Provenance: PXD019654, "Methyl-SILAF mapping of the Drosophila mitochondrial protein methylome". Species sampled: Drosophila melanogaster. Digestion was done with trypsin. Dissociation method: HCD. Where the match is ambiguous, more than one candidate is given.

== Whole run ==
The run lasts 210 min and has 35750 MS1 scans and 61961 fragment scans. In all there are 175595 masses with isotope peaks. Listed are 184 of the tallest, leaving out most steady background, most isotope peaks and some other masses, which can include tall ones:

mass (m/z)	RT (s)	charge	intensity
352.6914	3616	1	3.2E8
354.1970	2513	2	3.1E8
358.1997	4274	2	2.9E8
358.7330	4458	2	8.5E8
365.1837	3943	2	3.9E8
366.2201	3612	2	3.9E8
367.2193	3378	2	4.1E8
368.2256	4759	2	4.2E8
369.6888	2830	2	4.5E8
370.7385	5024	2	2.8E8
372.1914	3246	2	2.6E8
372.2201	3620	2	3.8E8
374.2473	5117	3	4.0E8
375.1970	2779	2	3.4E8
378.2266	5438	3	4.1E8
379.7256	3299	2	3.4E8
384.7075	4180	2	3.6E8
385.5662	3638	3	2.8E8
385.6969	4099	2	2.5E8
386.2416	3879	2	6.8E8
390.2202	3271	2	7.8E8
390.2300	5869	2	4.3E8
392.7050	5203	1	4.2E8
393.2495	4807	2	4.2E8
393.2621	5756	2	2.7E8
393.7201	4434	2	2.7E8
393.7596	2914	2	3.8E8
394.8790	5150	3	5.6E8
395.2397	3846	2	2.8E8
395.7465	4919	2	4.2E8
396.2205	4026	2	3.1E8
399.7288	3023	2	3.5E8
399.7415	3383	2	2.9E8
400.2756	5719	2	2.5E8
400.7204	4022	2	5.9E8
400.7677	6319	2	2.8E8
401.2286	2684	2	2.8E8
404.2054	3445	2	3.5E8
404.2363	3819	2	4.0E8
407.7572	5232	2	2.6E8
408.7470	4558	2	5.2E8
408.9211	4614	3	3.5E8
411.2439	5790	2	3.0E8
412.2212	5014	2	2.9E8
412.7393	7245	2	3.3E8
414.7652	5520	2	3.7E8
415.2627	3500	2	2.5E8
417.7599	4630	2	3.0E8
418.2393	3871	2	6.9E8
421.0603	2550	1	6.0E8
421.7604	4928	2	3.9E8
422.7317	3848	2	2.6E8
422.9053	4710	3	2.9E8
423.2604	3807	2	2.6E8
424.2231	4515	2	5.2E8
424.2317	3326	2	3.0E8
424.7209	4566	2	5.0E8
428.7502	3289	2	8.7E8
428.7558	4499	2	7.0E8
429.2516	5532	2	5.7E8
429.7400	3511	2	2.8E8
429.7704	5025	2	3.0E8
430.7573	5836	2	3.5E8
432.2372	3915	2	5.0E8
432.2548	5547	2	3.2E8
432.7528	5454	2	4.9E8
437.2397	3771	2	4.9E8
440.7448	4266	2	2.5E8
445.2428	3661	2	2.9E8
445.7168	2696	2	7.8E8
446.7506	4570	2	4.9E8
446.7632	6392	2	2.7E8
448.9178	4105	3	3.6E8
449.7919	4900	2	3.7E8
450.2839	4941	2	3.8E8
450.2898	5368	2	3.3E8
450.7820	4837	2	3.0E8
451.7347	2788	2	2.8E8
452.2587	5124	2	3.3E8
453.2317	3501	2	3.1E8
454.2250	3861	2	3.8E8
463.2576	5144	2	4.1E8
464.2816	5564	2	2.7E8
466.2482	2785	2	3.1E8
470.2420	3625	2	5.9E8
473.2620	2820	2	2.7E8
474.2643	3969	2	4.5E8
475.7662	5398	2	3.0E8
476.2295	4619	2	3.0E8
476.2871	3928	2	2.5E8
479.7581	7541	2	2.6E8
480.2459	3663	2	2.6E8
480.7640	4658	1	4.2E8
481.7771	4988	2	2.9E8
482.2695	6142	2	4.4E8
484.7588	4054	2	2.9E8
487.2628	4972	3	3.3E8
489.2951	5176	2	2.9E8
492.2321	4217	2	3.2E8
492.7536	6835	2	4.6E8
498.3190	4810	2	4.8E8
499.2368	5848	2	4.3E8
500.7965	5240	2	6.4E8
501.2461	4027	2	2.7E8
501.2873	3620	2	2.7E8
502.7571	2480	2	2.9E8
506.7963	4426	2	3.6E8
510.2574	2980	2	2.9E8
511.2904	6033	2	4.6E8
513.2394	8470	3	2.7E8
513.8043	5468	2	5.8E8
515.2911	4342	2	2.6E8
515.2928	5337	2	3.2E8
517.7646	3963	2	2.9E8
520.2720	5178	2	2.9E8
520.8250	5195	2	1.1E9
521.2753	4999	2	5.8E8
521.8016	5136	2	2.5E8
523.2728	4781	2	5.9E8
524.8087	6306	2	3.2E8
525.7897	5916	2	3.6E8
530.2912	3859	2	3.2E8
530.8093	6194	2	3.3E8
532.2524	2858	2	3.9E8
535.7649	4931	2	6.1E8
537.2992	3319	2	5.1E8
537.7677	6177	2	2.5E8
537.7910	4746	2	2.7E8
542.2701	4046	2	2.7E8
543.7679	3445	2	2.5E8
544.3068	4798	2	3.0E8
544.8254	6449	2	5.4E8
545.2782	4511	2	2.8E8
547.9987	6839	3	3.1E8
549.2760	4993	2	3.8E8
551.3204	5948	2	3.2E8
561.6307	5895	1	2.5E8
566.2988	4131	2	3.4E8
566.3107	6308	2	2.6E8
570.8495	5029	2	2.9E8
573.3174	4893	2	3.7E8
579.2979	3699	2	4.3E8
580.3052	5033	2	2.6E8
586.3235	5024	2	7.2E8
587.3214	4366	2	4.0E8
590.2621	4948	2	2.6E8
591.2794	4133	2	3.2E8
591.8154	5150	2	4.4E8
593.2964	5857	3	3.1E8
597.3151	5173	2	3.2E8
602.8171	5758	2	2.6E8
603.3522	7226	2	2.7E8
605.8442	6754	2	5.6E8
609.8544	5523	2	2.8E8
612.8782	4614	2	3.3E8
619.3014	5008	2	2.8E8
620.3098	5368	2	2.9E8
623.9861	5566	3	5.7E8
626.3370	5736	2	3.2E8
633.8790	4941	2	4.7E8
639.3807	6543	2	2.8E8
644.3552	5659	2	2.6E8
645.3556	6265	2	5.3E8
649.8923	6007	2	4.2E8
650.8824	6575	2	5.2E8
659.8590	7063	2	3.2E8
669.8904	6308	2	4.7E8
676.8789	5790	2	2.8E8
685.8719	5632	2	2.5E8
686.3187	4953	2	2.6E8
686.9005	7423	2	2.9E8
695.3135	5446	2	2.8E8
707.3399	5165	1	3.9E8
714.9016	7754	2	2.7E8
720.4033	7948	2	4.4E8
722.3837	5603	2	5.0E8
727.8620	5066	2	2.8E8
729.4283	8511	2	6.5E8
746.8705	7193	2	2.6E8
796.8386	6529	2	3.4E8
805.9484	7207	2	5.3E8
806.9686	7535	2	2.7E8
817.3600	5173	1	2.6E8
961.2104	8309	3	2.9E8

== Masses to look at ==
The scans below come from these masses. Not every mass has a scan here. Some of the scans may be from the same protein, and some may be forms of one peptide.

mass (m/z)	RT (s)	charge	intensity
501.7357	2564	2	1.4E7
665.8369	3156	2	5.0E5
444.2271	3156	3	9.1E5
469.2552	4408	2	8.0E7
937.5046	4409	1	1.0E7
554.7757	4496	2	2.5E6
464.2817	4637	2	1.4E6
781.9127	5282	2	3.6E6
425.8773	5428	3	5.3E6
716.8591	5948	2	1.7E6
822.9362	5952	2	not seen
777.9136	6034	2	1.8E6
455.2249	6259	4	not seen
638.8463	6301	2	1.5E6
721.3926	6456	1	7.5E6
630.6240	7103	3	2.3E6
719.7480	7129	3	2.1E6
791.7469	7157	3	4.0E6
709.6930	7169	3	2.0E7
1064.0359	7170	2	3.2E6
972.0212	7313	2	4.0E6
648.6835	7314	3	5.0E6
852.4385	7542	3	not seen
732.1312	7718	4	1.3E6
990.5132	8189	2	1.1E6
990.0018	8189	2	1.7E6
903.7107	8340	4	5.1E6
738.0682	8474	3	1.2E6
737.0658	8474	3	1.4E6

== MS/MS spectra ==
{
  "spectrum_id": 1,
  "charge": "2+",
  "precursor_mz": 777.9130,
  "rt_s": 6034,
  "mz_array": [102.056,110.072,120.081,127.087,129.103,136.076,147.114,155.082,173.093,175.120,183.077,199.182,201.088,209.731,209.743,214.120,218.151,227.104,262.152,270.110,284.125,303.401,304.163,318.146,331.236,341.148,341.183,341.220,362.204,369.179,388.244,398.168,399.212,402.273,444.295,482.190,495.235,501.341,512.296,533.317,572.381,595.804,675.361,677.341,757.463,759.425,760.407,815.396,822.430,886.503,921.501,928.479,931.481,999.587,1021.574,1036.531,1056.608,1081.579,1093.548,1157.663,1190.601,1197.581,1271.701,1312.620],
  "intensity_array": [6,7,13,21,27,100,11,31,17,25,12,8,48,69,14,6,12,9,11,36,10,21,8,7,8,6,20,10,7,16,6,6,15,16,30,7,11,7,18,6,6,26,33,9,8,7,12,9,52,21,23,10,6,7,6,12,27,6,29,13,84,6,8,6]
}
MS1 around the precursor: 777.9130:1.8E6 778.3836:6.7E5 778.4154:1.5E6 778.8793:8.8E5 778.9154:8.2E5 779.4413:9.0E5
Candidate: GPENTGLENAAVALAK (confidence 99%)
Protein: RE63573p (TwdlH, Q9VBD4)
Identified fragments:
  102.056 imm. E
  127.087 a2
  129.103 y1-H2O
  147.114 y1
  155.082 b2
  218.151 y2
  284.125 b3
  331.236 y3
  398.168 b4
  402.273 y4
  482.190 b5-NH3
  501.341 y5
  572.381 y6
  757.463 y8
  886.503 y9
  999.587 y10
  1056.608 y11
  1157.663 y12
  1271.701 y13

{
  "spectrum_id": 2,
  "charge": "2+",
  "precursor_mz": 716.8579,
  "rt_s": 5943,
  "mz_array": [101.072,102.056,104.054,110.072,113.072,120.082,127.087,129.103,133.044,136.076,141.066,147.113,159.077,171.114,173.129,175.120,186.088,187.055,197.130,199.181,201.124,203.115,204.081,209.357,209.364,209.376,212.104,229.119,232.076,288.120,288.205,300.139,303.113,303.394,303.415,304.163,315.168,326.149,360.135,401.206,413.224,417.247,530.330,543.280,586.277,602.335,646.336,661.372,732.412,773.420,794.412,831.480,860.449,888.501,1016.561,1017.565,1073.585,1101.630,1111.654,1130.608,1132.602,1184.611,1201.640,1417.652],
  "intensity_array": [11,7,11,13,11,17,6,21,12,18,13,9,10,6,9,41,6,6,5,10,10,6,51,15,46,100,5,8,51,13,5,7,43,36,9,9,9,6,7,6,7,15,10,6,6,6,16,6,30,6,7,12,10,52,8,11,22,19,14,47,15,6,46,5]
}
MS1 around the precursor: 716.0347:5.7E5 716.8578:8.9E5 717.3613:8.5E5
Candidate: C[Carbamidomethyl]AAGGQGVAMLIER (confidence 99%)
Protein: acetyl-CoA C-acyltransferase (Mtpbeta, Q9W1H8)
Identified fragments:
  101.072 imm. Q
  102.056 imm. E
  104.054 imm. M
  133.044 a1
  171.114 internal-VA
  175.120 y1
  186.088 internal-GQ
  204.081 a2
  232.076 b2
  303.113 b3
  304.163 y2
  360.135 b4
  417.247 y3
  530.330 y4
  661.372 y5
  732.412 y6
  831.480 y7
  888.501 y8
  1016.561 y9
  1073.585 y10
  1130.608 y11
  1184.611 y12-NH3
  1201.640 y12

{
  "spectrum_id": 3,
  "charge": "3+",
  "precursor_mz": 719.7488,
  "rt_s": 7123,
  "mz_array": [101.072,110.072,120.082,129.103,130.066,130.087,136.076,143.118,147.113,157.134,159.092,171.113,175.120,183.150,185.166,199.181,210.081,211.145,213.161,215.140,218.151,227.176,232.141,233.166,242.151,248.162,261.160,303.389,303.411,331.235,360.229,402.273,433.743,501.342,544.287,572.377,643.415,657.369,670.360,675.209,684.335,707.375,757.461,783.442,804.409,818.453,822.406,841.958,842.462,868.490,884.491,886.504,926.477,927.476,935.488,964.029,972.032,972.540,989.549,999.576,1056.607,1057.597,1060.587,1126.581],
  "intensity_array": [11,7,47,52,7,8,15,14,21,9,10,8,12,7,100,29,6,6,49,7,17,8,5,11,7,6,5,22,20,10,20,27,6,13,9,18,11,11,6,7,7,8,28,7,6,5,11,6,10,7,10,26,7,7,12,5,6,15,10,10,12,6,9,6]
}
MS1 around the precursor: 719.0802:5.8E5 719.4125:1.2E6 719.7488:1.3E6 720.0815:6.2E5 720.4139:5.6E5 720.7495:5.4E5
Candidate: VIFIKGPENTGLENAAVALAK picked at isotope +2 (confidence 99%)
Protein: RE63573p (TwdlH, Q9VBD4)
Identified fragments:
  120.082 imm. F
  129.103 y1-H2O
  130.087 y1-NH3
  143.118 internal-GL-CO
  147.113 y1
  171.113 internal-GL
  185.166 a2
  213.161 b2
  218.151 y2
  233.166 internal-IF-CO
  242.151 internal-AAV
  261.160 internal-IF
  331.235 y3
  360.229 b3
  402.273 y4
  501.342 y5
  572.377 y6
  643.415 y7
  757.461 y8
  841.958 y17^2
  842.462 y17^2 iso1
  868.490 y9-H2O
  886.504 y9
  972.032 y19^2
  972.540 y19^2 iso1
  999.576 y10
  1056.607 y11

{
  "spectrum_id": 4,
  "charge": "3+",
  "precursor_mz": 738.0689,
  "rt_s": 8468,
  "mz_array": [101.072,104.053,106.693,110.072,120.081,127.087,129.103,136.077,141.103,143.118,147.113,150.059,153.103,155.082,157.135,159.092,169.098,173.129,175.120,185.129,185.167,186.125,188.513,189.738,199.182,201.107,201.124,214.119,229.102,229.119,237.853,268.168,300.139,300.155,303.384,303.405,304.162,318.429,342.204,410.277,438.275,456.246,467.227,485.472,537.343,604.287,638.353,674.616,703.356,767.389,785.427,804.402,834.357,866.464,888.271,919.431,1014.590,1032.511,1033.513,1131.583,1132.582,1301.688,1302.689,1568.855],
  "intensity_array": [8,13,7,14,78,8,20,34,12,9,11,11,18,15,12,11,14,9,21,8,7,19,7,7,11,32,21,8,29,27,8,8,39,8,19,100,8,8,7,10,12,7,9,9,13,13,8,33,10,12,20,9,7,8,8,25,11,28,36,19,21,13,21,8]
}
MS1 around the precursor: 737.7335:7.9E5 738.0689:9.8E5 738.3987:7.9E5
Candidate: LDLPMAPGLGLVLDTVHYER picked at isotope +3 (confidence 99%)
Protein: Pseudouridylate synthase 1 homolog (CG4159-RB, H1UUC7)
Identified fragments:
  104.053 imm. M
  110.072 imm. H
  136.077 imm. Y
  175.120 y1
  201.124 a2
  229.119 b2
  268.168 internal-PGL
  300.139 internal-PMA
  304.162 y2
  342.204 b3
  438.275 internal-PGLGL
  467.227 y3
  537.343 internal-PGLGLV
  604.287 y4
  703.356 y5
  804.402 y6
  919.431 y7
  1032.511 y8
  1033.513 y8 iso1
  1131.583 y9
  1132.582 y9 iso1
  1301.688 y11
  1302.689 y11 iso1
  1568.855 y14

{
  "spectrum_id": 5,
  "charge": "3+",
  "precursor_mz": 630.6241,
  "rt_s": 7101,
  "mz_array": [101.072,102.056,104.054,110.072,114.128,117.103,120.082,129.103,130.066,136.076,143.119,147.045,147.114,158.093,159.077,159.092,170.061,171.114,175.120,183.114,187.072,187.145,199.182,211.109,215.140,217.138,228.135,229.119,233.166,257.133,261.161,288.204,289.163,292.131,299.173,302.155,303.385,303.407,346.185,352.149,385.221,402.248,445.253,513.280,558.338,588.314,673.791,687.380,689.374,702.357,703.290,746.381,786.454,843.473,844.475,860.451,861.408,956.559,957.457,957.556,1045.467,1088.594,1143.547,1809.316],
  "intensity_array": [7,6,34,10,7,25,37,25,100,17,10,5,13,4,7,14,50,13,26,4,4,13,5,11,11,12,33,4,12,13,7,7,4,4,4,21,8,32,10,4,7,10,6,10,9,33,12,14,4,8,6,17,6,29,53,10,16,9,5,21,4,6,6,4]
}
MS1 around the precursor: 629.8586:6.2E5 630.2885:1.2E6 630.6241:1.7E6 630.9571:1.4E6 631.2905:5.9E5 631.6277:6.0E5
Candidate: unknown
Several fragments fit a peptide of similar m/z: GLMIGVELVGNR/2 at m/z 629.36, with b2 171.114, y1 175.120, y2 289.163, b3 302.155, y3 346.185, y4 445.253, y5 558.338, y6 687.380, y8 843.473, y9 956.559

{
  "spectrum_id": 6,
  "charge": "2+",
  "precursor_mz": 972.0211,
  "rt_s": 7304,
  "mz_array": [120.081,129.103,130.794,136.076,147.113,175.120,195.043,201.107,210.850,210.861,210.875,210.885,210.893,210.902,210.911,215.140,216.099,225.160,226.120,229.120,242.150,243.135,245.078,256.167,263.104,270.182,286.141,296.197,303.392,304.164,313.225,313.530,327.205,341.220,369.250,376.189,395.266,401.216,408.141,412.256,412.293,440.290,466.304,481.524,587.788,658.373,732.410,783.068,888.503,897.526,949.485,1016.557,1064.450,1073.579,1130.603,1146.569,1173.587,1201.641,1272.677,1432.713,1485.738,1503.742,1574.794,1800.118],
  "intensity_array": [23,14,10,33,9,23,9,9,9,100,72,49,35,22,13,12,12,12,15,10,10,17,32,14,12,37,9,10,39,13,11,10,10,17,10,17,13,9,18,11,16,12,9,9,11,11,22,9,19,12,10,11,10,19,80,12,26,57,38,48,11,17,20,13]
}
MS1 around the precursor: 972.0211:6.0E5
Relative to scan 2, the neutral mass is about 510.33 Da heavier. Shared peaks include that scan's y1, y2, y6, y8, y9, y10, y11 and y12.
Candidate: LGVVAAC[Carbamidomethyl]AAGGQGVAMLIER (confidence 99%)
Protein: acetyl-CoA C-acyltransferase (Mtpbeta, Q9W1H8)
Identified fragments:
  175.120 y1
  242.150 internal-VAA
  256.167 internal-GVV
  270.182 b3
  304.164 y2
  327.205 internal-GVVA
  341.220 internal-VVAA
  369.250 b4
  412.293 a5
  440.290 b5
  732.410 y6
  888.503 y8
  1016.557 y9
  1073.579 y10
  1130.603 y11
  1201.641 y12
  1272.677 y13
  1432.713 y14
  1485.738 y15-H2O
  1503.742 y15
  1574.794 y16

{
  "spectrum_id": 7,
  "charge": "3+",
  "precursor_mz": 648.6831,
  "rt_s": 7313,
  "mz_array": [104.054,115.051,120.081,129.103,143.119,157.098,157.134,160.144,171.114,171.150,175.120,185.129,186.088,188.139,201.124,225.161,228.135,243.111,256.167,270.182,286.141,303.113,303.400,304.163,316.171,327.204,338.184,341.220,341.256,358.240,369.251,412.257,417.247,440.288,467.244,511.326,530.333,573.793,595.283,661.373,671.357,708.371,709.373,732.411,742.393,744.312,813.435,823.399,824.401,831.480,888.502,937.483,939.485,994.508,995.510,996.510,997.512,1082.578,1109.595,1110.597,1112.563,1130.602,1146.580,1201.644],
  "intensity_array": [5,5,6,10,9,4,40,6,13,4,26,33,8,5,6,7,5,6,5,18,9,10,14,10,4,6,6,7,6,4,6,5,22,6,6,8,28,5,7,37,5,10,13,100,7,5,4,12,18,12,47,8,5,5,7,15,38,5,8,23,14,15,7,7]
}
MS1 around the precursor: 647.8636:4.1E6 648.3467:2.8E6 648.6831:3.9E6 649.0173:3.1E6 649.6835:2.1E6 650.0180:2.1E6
Candidate: LGVVAAC[Carbamidomethyl]AAGGQGVAMLIER picked at isotope +1 (confidence 99%)
Protein: acetyl-CoA C-acyltransferase (Mtpbeta, Q9W1H8)
Identified fragments:
  104.054 imm. M
  115.051 internal-GG
  129.103 internal-GV-CO
  143.119 a2
  157.098 internal-GV
  171.114 b2
  175.120 y1
  186.088 internal-GQ
  228.135 internal-GVA
  243.111 internal-GGQ
  256.167 internal-GVV
  270.182 b3
  303.113 internal-AAC[Carbamidomethyl]
  304.163 y2
  316.171 internal-AML
  327.204 internal-GVVA
  341.220 internal-VVAA
  341.256 a4
  369.251 b4
  417.247 y3
  440.288 b5
  511.326 b6
  530.333 y4
  661.373 y5
  671.357 b7
  732.411 y6
  742.393 b8
  813.435 b9
  831.480 y7
  888.502 y8
  1112.563 b13
  1130.602 y11
  1201.644 y12

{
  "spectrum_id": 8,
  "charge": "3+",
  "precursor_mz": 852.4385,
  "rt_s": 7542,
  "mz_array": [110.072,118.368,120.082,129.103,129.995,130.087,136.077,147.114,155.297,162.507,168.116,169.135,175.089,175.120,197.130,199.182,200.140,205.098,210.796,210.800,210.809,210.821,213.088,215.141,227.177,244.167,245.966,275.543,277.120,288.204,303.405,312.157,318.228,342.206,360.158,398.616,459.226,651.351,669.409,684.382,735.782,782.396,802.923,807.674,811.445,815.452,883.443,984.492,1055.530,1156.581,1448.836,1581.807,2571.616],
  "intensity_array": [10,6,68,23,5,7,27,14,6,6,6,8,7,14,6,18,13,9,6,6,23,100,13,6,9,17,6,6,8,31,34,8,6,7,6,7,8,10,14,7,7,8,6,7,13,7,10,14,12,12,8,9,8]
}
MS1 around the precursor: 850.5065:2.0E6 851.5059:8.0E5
Candidate: VPDFVSEAKPSQLTATTMTFDIR picked at isotope +1 (confidence 99%)
Protein: Fasciclin-2 (Fas2, P34082)
Identified fragments:
  120.082 imm. F
  169.135 a2
  175.120 y1
  197.130 b2
  288.204 y2
  312.157 b3
  360.158 internal-PDF
  459.226 b4
  651.351 y5
  782.396 y6
  883.443 y7
  984.492 y8
  1055.530 y9
  1156.581 y10
  1581.807 y14

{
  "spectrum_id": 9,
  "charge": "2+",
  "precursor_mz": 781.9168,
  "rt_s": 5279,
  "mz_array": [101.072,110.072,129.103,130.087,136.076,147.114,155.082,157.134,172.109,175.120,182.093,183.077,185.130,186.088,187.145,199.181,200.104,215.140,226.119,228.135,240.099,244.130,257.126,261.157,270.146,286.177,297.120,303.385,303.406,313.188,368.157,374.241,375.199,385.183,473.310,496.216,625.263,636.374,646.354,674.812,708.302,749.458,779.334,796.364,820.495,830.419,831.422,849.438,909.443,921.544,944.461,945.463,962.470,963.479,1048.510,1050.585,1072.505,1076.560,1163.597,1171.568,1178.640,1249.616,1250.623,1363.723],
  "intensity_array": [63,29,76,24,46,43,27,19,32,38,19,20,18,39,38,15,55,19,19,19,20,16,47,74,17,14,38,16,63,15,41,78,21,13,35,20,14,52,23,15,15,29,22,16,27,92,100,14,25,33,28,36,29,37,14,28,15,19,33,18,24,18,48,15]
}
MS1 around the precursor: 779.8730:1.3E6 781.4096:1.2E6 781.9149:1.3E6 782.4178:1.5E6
Candidate: QAGQQETAIYVLNK (confidence 99%)
Protein: RE63573p (TwdlH, Q9VBD4)
Identified fragments:
  101.072 a1
  129.103 y1-H2O
  130.087 y1-NH3
  136.076 imm. Y
  147.114 y1
  157.134 internal-AI-CO
  172.109 a2
  182.093 b2-H2O
  183.077 b2-NH3
  185.130 internal-AI
  186.088 internal-GQ
  200.104 b2
  228.135 internal-LN
  240.099 b3-NH3
  244.130 y2-NH3
  257.126 b3
  261.157 y2
  286.177 internal-TAI
  368.157 b4-NH3
  374.241 y3
  385.183 b4
  473.310 y4
  496.216 b5-NH3
  625.263 b6-NH3
  636.374 y5
  749.458 y6
  796.364 b8-H2O
  820.495 y7
  909.443 b9-H2O
  921.544 y8
  1050.585 y9
  1072.505 b10-H2O
  1171.568 b11-H2O
  1178.640 y10
  1363.723 y12

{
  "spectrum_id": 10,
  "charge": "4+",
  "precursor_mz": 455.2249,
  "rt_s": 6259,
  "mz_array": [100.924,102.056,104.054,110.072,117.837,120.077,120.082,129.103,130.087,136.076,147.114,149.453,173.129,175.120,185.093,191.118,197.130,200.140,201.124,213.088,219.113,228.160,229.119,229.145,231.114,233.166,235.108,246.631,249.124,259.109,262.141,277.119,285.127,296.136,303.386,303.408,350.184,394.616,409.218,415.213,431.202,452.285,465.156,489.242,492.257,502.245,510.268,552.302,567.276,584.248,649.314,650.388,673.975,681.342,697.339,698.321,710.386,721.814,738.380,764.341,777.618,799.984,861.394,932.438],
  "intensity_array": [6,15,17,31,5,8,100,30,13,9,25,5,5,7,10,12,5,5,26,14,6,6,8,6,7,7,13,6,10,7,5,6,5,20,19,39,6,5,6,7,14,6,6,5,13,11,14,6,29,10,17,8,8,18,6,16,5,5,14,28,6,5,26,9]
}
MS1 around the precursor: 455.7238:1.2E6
Candidate: TGHITVEFAPDFSHMK picked at isotope +1 (confidence 99%)
Protein: Fasciclin-2 (Fas2, P34082)
Identified fragments:
  102.056 imm. E
  104.054 imm. M
  110.072 imm. H
  120.082 imm. F
  129.103 y1-H2O
  130.087 y1-NH3
  147.114 y1
  173.129 internal-TV-CO
  185.093 internal-PD-CO
  191.118 internal-FA-CO
  201.124 internal-TV
  213.088 internal-PD
  219.113 internal-FA
  229.119 internal-VE
  235.108 internal-FS
  246.631 b5-H2O^2
  249.124 internal-EF-CO
  259.109 internal-EF-H2O
  277.119 internal-EF
  296.136 b3
  409.218 b4
  415.213 y3
  431.202 y7^2
  492.257 b5-H2O
  502.245 y4
  510.268 b5
  584.248 internal-PDFSH
  649.314 y5
  710.386 a7
  738.380 b7
  764.341 y6
  861.394 y7
  932.438 y8

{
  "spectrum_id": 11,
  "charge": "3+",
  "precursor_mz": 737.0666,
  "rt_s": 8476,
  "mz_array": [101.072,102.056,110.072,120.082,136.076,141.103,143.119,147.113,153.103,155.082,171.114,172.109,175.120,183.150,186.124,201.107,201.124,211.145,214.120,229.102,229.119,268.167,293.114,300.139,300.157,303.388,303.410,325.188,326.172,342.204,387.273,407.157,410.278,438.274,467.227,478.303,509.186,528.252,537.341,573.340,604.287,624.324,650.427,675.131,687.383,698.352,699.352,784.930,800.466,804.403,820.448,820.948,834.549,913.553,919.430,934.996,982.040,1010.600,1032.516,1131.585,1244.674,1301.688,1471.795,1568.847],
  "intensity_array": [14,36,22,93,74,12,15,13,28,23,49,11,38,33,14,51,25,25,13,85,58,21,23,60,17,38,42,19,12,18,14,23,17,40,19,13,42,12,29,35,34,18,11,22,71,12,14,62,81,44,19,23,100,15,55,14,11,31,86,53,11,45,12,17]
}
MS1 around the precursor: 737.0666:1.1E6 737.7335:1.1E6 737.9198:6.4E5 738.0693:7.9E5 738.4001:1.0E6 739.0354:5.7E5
Candidate: LDLPMAPGLGLVLDTVHYER (confidence 99%)
Protein: Pseudouridylate synthase 1 homolog (CG4159-RB, H1UUC7)
Identified fragments:
  102.056 imm. E
  110.072 imm. H
  136.076 imm. Y
  175.120 y1
  201.124 a2
  229.119 b2
  268.167 internal-PGL
  300.139 internal-PMA
  325.188 internal-PGLG
  326.172 internal-DLP
  342.204 b3
  438.274 internal-PGLGL
  467.227 y3
  537.341 internal-PGLGLV
  604.287 y4
  784.930 y14^2
  804.403 y6
  820.448 y15^2
  820.948 y15^2 iso1
  919.430 y7
  982.040 y18-H2O^2
  1032.516 y8
  1131.585 y9
  1244.674 y10
  1301.688 y11
  1471.795 y13
  1568.847 y14

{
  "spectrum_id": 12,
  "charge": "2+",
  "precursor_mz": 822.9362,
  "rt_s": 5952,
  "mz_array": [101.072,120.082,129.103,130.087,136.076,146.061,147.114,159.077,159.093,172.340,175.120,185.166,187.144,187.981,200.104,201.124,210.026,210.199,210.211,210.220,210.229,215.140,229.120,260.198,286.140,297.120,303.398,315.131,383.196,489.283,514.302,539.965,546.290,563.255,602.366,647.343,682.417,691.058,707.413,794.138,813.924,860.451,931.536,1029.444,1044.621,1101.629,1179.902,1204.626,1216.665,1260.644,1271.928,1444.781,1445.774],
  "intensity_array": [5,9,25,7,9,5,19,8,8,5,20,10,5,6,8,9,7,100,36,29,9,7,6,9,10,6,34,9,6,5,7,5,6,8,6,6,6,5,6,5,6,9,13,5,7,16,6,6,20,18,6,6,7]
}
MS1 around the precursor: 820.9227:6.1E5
Candidate: QADIGDLSNKLNSIR picked at isotope +1 (confidence 85%) / other (confidence 15%)
Protein: RE63573p (TwdlH, Q9VBD4)
Identified fragments:
  101.072 a1
  175.120 y1
  200.104 b2
  297.120 b3-H2O
  315.131 b3
  489.283 y4
  514.302 y9-NH3^2
  602.366 y5
  813.924 parent-NH3^2
  931.536 y8
  1044.621 y9
  1216.665 y11
  1444.781 y13
  1445.774 y13 iso1

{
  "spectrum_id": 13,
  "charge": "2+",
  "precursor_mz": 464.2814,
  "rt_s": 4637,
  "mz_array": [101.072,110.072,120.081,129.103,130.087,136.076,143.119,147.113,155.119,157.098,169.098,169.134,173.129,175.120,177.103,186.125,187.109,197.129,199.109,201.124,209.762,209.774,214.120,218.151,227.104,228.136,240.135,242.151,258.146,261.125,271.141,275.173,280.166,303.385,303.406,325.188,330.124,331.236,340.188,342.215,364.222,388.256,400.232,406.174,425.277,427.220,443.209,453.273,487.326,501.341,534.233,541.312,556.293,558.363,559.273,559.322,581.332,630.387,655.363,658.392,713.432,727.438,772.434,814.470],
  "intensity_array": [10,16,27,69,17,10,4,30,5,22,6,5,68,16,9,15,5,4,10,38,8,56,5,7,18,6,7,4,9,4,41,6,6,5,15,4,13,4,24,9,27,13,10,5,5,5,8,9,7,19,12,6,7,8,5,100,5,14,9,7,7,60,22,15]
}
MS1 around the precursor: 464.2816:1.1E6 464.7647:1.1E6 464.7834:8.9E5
Candidate: ISPELLQK (confidence 98%)
Protein: Pseudouridylate synthase 1 homolog (CG4159-RB, H1UUC7)
Identified fragments:
  101.072 imm. Q
  129.103 y1-H2O
  130.087 y1-NH3
  147.113 y1
  173.129 a2
  201.124 b2
  258.146 y2-NH3
  275.173 y2
  280.166 b3-H2O
  340.188 internal-PEL
  364.222 y6^2
  388.256 y3
  427.220 b4
  453.273 internal-PELL
  501.341 y4
  581.332 internal-PELLQ
  630.387 y5
  727.438 y6
  814.470 y7
Apparently also in the isolation window: GVNVPSLSR/2 at m/z 464.77, with b2 157.098, y1 175.120, b3 271.141, y5 559.322, y6 658.392, y7 772.434

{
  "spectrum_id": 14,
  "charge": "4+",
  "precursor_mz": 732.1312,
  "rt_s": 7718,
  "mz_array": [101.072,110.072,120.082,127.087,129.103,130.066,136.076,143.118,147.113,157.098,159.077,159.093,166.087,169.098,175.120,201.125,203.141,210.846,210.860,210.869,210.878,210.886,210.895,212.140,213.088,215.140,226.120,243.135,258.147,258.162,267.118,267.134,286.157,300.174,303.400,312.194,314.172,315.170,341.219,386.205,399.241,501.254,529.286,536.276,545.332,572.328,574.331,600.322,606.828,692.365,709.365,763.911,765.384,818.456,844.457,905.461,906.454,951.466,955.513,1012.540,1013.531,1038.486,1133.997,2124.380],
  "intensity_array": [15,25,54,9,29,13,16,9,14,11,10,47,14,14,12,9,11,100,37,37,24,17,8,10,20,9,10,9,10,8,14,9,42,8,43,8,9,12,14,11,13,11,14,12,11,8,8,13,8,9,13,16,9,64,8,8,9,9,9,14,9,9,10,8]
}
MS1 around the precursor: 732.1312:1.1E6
Candidate: VGTPDLSKWNNWGGSLSIGHPFAATGVR picked at isotope +1 (confidence 85%) / other (confidence 15%)
Protein: acetyl-CoA C-acyltransferase (Mtpbeta, Q9W1H8)
Identified fragments:
  110.072 imm. H
  120.082 imm. F
  129.103 a2
  157.098 b2
  159.093 imm. W
  175.120 y1
  258.147 b3
  315.170 internal-GGSL
  574.331 y6
  606.828 y12^2
  763.911 y16^2
  818.456 y8
  905.461 y18-NH3^2
  955.513 y9
  1012.540 y10

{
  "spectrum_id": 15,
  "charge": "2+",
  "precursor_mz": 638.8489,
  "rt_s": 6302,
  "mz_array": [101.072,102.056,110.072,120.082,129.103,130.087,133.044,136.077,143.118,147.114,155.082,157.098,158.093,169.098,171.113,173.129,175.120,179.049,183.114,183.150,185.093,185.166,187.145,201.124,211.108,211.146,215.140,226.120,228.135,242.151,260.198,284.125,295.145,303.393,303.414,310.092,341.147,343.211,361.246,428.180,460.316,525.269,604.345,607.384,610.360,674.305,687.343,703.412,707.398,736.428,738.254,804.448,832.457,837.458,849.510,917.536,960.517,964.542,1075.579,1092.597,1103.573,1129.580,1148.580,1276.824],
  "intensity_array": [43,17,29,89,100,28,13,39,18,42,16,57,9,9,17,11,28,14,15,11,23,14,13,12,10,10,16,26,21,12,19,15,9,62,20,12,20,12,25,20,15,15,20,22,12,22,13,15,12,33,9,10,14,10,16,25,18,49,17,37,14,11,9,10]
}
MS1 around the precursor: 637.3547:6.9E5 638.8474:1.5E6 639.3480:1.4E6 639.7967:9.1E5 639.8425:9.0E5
Candidate: SPQDIEFVTLK (confidence 99%)
Protein: Pseudouridylate synthase 1 homolog (CG4159-RB, H1UUC7)
Identified fragments:
  101.072 imm. Q
  102.056 imm. E
  120.082 imm. F
  129.103 y1-H2O
  130.087 y1-NH3
  147.114 y1
  157.098 a2
  185.093 b2
  260.198 y2
  295.145 b3-H2O
  341.147 internal-PQD
  361.246 y3
  428.180 b4
  460.316 y4
  607.384 y5
  736.428 y6
  849.510 y7
  964.542 y8
  1075.579 y9-NH3
  1092.597 y9

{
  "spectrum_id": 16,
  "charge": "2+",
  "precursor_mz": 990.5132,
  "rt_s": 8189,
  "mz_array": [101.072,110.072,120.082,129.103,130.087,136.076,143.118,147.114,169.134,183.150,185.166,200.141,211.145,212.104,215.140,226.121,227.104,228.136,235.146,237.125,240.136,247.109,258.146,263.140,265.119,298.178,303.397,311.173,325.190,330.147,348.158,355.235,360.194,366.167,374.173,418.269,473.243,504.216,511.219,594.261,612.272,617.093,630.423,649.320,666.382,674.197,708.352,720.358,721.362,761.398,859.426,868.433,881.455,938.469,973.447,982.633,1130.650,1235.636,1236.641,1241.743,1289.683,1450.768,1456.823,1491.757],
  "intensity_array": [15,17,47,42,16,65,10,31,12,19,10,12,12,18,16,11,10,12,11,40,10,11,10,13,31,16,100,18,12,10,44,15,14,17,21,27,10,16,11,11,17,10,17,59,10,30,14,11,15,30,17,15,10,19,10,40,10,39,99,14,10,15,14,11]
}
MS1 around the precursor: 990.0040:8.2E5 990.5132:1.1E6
Candidate: TYTYTLPTVAFAPFEEK picked at isotope +2 (confidence 90%)
Protein: Pseudouridylate synthase 1 homolog (CG4159-RB, H1UUC7)
Identified fragments:
  120.082 imm. F
  129.103 y1-H2O
  130.087 y1-NH3
  136.076 imm. Y
  147.114 y1
  237.125 a2
  247.109 b2-H2O
  258.146 y2-H2O
  265.119 b2
  298.178 internal-PTV
  348.158 b3-H2O
  366.167 b3
  374.173 internal-PFE
  511.219 b4-H2O
  612.272 b5-H2O
  649.320 y5
  720.358 y6
  721.362 y6 iso1
  938.469 y8
  1235.636 y11
  1236.641 y11 iso1

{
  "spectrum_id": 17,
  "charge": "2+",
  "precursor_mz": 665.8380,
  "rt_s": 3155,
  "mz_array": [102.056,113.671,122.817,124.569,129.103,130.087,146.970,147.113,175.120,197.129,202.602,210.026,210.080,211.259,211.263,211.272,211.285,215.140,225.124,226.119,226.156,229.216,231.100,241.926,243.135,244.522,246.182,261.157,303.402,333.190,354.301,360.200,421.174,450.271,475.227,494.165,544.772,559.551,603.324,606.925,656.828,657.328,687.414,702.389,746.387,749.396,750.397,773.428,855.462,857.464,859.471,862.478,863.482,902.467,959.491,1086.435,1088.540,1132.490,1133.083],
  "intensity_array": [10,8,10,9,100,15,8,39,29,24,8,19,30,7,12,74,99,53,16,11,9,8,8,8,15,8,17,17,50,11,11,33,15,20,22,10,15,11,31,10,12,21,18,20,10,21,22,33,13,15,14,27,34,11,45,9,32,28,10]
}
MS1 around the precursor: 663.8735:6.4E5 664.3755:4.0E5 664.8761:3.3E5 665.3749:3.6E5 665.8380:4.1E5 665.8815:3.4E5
Candidate: ELEGEAVKDANR (confidence 99%)
Protein: Pseudouridylate synthase 1 homolog (CG4159-RB, H1UUC7)
Identified fragments:
  102.056 a1
  175.120 y1
  215.140 a2
  225.124 b2-H2O
  243.135 b2
  360.200 y3
  475.227 y4
  544.772 y10^2
  603.324 y5
  656.828 parent-H2O^2
  657.328 parent-NH3^2
  702.389 y6
  773.428 y7
  902.467 y8
  959.491 y9
  1088.540 y10

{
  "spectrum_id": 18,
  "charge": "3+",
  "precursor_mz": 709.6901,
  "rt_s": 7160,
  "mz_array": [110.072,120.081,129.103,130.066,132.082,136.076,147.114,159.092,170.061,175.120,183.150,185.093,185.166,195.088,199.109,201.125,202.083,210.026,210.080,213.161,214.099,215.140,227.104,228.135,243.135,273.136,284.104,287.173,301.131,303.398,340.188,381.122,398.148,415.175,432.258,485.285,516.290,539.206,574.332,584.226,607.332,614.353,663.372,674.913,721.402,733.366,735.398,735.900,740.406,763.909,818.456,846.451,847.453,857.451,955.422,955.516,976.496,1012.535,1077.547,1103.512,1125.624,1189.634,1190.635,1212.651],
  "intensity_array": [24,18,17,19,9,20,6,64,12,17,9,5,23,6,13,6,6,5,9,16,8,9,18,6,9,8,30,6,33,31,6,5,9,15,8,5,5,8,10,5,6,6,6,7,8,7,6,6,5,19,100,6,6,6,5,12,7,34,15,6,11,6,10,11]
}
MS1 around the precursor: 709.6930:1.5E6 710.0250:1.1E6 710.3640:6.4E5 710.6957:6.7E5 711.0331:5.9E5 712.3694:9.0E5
Candidate: WNNWGGSLSIGHPFAATGVR (confidence 99%)
Protein: acetyl-CoA C-acyltransferase (Mtpbeta, Q9W1H8)
Identified fragments:
  110.072 imm. H
  120.081 imm. F
  159.092 imm. W
  175.120 y1
  195.088 internal-GH
  201.125 internal-SL
  202.083 internal-GGS
  273.136 a2
  284.104 b2-NH3
  301.131 b2
  398.148 b3-NH3
  415.175 b3
  432.258 y4
  485.285 y5-H2O
  574.332 y6
  584.226 b4-NH3
  663.372 y13^2
  721.402 y7
  735.398 y15^2
  735.900 y15^2 iso1
  763.909 y16^2
  818.456 y8
  955.516 y9
  1012.535 y10
  1125.624 y11
  1212.651 y12

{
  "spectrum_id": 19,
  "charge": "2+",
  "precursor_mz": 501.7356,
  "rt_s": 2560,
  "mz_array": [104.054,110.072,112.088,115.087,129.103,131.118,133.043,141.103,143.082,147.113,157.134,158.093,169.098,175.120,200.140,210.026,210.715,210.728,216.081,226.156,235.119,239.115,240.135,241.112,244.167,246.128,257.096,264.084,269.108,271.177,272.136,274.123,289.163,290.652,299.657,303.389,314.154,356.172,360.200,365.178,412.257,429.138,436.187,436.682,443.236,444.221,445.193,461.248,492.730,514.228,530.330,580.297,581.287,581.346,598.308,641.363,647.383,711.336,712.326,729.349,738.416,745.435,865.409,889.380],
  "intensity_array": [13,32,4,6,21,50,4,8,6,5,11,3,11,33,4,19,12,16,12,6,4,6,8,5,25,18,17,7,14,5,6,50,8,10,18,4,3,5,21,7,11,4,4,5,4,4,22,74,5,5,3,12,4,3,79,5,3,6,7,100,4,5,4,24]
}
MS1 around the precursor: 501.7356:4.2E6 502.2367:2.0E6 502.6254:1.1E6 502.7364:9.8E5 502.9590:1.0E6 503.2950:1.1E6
Candidate: LC[Carbamidomethyl]MHTANR (confidence 99%)
Protein: acetyl-CoA C-acyltransferase (Mtpbeta, Q9W1H8)
Identified fragments:
  104.054 imm. M
  110.072 imm. H
  112.088 imm. R-NH3
  133.043 imm. C(cam)
  158.093 y1-NH3
  175.120 y1
  239.115 internal-HT
  241.112 internal-MH-CO
  246.128 a2
  269.108 internal-MH
  272.136 y2-NH3
  274.123 b2
  289.163 y2
  290.652 y5-H2O^2
  299.657 y5^2
  356.172 y6-H2O^2
  360.200 y3
  365.178 y6^2
  429.138 internal-C[Carbamidomethyl]MH
  436.187 y7-H2O^2
  436.682 y7-NH3^2
  443.236 y4-H2O
  444.221 y4-NH3
  445.193 y7^2
  461.248 y4
  492.730 parent-H2O^2
  580.297 y5-H2O
  598.308 y5
  711.336 y6-H2O
  712.326 y6-NH3
  729.349 y6
  889.380 y7

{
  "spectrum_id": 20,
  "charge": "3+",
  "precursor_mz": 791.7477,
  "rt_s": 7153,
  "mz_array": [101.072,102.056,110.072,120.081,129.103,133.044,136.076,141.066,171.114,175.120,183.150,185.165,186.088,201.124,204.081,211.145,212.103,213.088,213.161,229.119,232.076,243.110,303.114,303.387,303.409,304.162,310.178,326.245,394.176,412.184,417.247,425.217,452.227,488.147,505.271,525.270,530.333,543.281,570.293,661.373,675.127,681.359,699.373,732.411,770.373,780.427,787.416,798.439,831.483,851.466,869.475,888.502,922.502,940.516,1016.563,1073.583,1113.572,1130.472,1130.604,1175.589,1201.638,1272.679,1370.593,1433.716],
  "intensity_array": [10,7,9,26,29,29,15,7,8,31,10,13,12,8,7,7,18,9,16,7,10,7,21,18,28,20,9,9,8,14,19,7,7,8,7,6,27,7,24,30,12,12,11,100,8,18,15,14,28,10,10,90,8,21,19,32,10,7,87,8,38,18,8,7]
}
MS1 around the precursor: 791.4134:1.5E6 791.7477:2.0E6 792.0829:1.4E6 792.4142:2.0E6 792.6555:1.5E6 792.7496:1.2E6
Candidate: EDGKLGVVAAC[Carbamidomethyl]AAGGQGVAMLIER picked at isotope +1 (confidence 99%)
Protein: acetyl-CoA C-acyltransferase (Mtpbeta, Q9W1H8)
Identified fragments:
  101.072 imm. Q
  102.056 a1
  133.044 imm. C(cam)
  171.114 internal-LG
  175.120 y1
  186.088 internal-GQ
  204.081 internal-AC[Carbamidomethyl]-CO
  232.076 internal-AC[Carbamidomethyl]
  243.110 internal-GGQ
  303.114 internal-AAC[Carbamidomethyl]
  304.162 y2
  412.184 b4-H2O
  417.247 y3
  525.270 b5-H2O
  530.333 y4
  543.281 b5
  661.373 y5
  681.359 b7-H2O
  699.373 b7
  732.411 y6
  780.427 b8-H2O
  798.439 b8
  831.483 y7
  851.466 b9-H2O
  869.475 b9
  888.502 y8
  922.502 b10-H2O
  940.516 b10
  1016.563 y9
  1073.583 y10
  1113.572 y11-NH3
  1130.604 y11
  1201.638 y12
  1272.679 y13

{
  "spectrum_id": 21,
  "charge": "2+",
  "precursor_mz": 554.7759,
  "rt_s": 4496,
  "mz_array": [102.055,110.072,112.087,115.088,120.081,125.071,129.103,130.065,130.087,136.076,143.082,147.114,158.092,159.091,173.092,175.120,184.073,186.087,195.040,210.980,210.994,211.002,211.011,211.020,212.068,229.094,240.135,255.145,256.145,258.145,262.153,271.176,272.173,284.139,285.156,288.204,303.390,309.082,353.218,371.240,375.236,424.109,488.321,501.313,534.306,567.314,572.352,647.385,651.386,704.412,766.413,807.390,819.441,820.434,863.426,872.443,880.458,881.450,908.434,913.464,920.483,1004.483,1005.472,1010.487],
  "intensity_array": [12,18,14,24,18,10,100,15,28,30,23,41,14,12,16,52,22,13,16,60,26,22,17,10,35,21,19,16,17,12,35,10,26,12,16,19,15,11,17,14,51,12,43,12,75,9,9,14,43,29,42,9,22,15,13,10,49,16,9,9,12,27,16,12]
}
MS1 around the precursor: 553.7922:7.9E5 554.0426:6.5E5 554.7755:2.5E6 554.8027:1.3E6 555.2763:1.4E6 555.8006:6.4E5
Candidate: NNNDYLLSR (confidence 99%)
Protein: IP04046p (Dmel\CG13323, Q4V4H7)
Identified fragments:
  112.087 imm. R-NH3
  136.076 imm. Y
  158.092 y1-NH3
  175.120 y1
  212.068 b2-NH3
  229.094 b2
  262.153 y2
  375.236 y3
  488.321 y4
  651.386 y5
  766.413 y6
  863.426 y7-NH3
  880.458 y7

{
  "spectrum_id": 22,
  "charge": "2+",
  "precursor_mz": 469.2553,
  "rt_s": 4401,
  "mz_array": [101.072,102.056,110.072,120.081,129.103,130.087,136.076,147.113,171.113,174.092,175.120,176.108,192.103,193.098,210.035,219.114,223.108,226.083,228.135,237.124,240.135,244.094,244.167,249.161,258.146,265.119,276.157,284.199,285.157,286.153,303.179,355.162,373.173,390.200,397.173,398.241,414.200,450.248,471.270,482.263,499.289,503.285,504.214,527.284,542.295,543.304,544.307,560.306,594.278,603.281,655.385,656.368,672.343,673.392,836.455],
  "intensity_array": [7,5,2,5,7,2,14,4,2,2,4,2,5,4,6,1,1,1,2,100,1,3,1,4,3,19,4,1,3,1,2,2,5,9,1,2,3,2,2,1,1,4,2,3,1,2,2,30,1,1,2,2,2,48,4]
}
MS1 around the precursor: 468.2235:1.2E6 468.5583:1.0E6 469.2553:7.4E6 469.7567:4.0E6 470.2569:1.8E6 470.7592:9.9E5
Candidate: TYLGLNEK (confidence 99%)
Protein: acetyl-CoA C-acyltransferase (Mtpbeta, Q9W1H8)
Identified fragments:
  102.056 imm. E
  129.103 y1-H2O
  130.087 y1-NH3
  136.076 imm. Y
  147.113 y1
  171.113 internal-LG
  226.083 internal-NE-H2O
  228.135 internal-LN
  237.124 a2
  244.094 internal-NE
  258.146 y2-H2O
  265.119 b2
  276.157 y2
  284.199 internal-LGL
  285.157 internal-GLN
  373.173 y3-NH3
  390.200 y3
  398.241 internal-LGLN
  414.200 internal-GLNE
  503.285 y4
  542.295 y5-H2O
  560.306 y5
  655.385 y6-H2O
  656.368 y6-NH3
  673.392 y6
  836.455 y7

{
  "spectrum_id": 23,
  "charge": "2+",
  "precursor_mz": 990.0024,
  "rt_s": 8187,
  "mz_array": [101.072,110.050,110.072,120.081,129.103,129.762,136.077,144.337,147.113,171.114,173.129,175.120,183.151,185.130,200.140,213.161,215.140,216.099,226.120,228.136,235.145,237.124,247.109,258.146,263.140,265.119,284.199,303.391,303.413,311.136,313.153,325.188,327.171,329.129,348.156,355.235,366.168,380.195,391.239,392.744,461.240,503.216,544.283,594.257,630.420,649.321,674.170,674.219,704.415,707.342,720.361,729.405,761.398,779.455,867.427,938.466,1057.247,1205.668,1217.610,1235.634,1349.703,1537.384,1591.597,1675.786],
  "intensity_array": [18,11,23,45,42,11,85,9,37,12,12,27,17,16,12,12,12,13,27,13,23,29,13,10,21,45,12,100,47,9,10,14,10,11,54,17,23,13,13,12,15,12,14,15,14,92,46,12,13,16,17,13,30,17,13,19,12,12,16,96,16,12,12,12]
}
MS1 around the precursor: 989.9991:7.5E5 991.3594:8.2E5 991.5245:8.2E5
Candidate: TYTYTLPTVAFAPFEEK picked at isotope +1 (confidence 99%)
Protein: Pseudouridylate synthase 1 homolog (CG4159-RB, H1UUC7)
Identified fragments:
  120.081 imm. F
  129.103 y1-H2O
  136.077 imm. Y
  147.113 y1
  237.124 a2
  247.109 b2-H2O
  258.146 y2-H2O
  265.119 b2
  348.156 b3-H2O
  366.168 b3
  503.216 internal-PFEE
  649.321 y5
  720.361 y6
  867.427 y7
  938.466 y8
  1235.634 y11

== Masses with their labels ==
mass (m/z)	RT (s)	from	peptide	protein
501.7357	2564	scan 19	LC[Carbamidomethyl]MHTANR	Mtpbeta
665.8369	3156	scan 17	ELEGEAVKDANR	Pseudouridylate synthase 1 homolog (H1UUC7)
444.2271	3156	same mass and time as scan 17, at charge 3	ELEGEAVKDANR	Pseudouridylate synthase 1 homolog (H1UUC7)
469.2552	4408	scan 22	TYLGLNEK	Mtpbeta
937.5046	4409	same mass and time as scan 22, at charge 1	TYLGLNEK	Mtpbeta
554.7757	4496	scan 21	NNNDYLLSR	IP04046p (Q4V4H7)
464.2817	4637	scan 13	ISPELLQK	Pseudouridylate synthase 1 homolog (H1UUC7)
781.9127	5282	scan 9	QAGQQETAIYVLNK	TwdlH
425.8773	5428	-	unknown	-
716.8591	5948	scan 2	C[Carbamidomethyl]AAGGQGVAMLIER	Mtpbeta
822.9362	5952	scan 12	QADIGDLSNKLNSIR picked at isotope +1	TwdlH
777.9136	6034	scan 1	GPENTGLENAAVALAK	TwdlH
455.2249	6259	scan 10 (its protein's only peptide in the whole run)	TGHITVEFAPDFSHMK picked at isotope +1	Fas2 (rests on one peptide)
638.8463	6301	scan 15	SPQDIEFVTLK	Pseudouridylate synthase 1 homolog (H1UUC7)
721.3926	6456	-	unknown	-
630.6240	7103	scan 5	unknown	-
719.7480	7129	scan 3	VIFIKGPENTGLENAAVALAK picked at isotope +2	TwdlH
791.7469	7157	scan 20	EDGKLGVVAAC[Carbamidomethyl]AAGGQGVAMLIER picked at isotope +1	Mtpbeta
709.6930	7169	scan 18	WNNWGGSLSIGHPFAATGVR	Mtpbeta
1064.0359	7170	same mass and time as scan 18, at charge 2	WNNWGGSLSIGHPFAATGVR	Mtpbeta
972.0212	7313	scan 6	LGVVAAC[Carbamidomethyl]AAGGQGVAMLIER	Mtpbeta
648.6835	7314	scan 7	LGVVAAC[Carbamidomethyl]AAGGQGVAMLIER picked at isotope +1	Mtpbeta
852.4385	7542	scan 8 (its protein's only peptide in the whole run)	VPDFVSEAKPSQLTATTMTFDIR picked at isotope +1	Fas2 (rests on one peptide)
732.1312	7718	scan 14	VGTPDLSKWNNWGGSLSIGHPFAATGVR picked at isotope +1	Mtpbeta
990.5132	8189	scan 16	TYTYTLPTVAFAPFEEK picked at isotope +2	Pseudouridylate synthase 1 homolog (H1UUC7)
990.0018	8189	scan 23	TYTYTLPTVAFAPFEEK picked at isotope +1	Pseudouridylate synthase 1 homolog (H1UUC7)
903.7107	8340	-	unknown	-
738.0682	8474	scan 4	LDLPMAPGLGLVLDTVHYER picked at isotope +3	Pseudouridylate synthase 1 homolog (H1UUC7)
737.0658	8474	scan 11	LDLPMAPGLGLVLDTVHYER	Pseudouridylate synthase 1 homolog (H1UUC7)

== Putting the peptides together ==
- Scans 1, 3, 9 and 12: 4 peptides of RE63573p (TwdlH, Q9VBD4). These scans cover residues 112-161 of its 241 residues.
- Scans 2, 6, 7, 14, 18, 19, 20 and 22: 7 peptides of acetyl-CoA C-acyltransferase (Mtpbeta, Q9W1H8). These scans cover residues 392-435 and 439-462 of its 469 residues.
- Scans 4, 11, 13, 15, 16, 17 and 23: 5 peptides of Pseudouridylate synthase 1 homolog (CG4159-RB, H1UUC7). These scans cover residues 77-88, 239-255, 265-272, 315-325 and 365-384 of its 467 residues.
- Scans 8 and 10: 2 peptides of Fasciclin-2 (Fas2, P34082). These scans cover residues 419-434 and 524-546 of its 873 residues.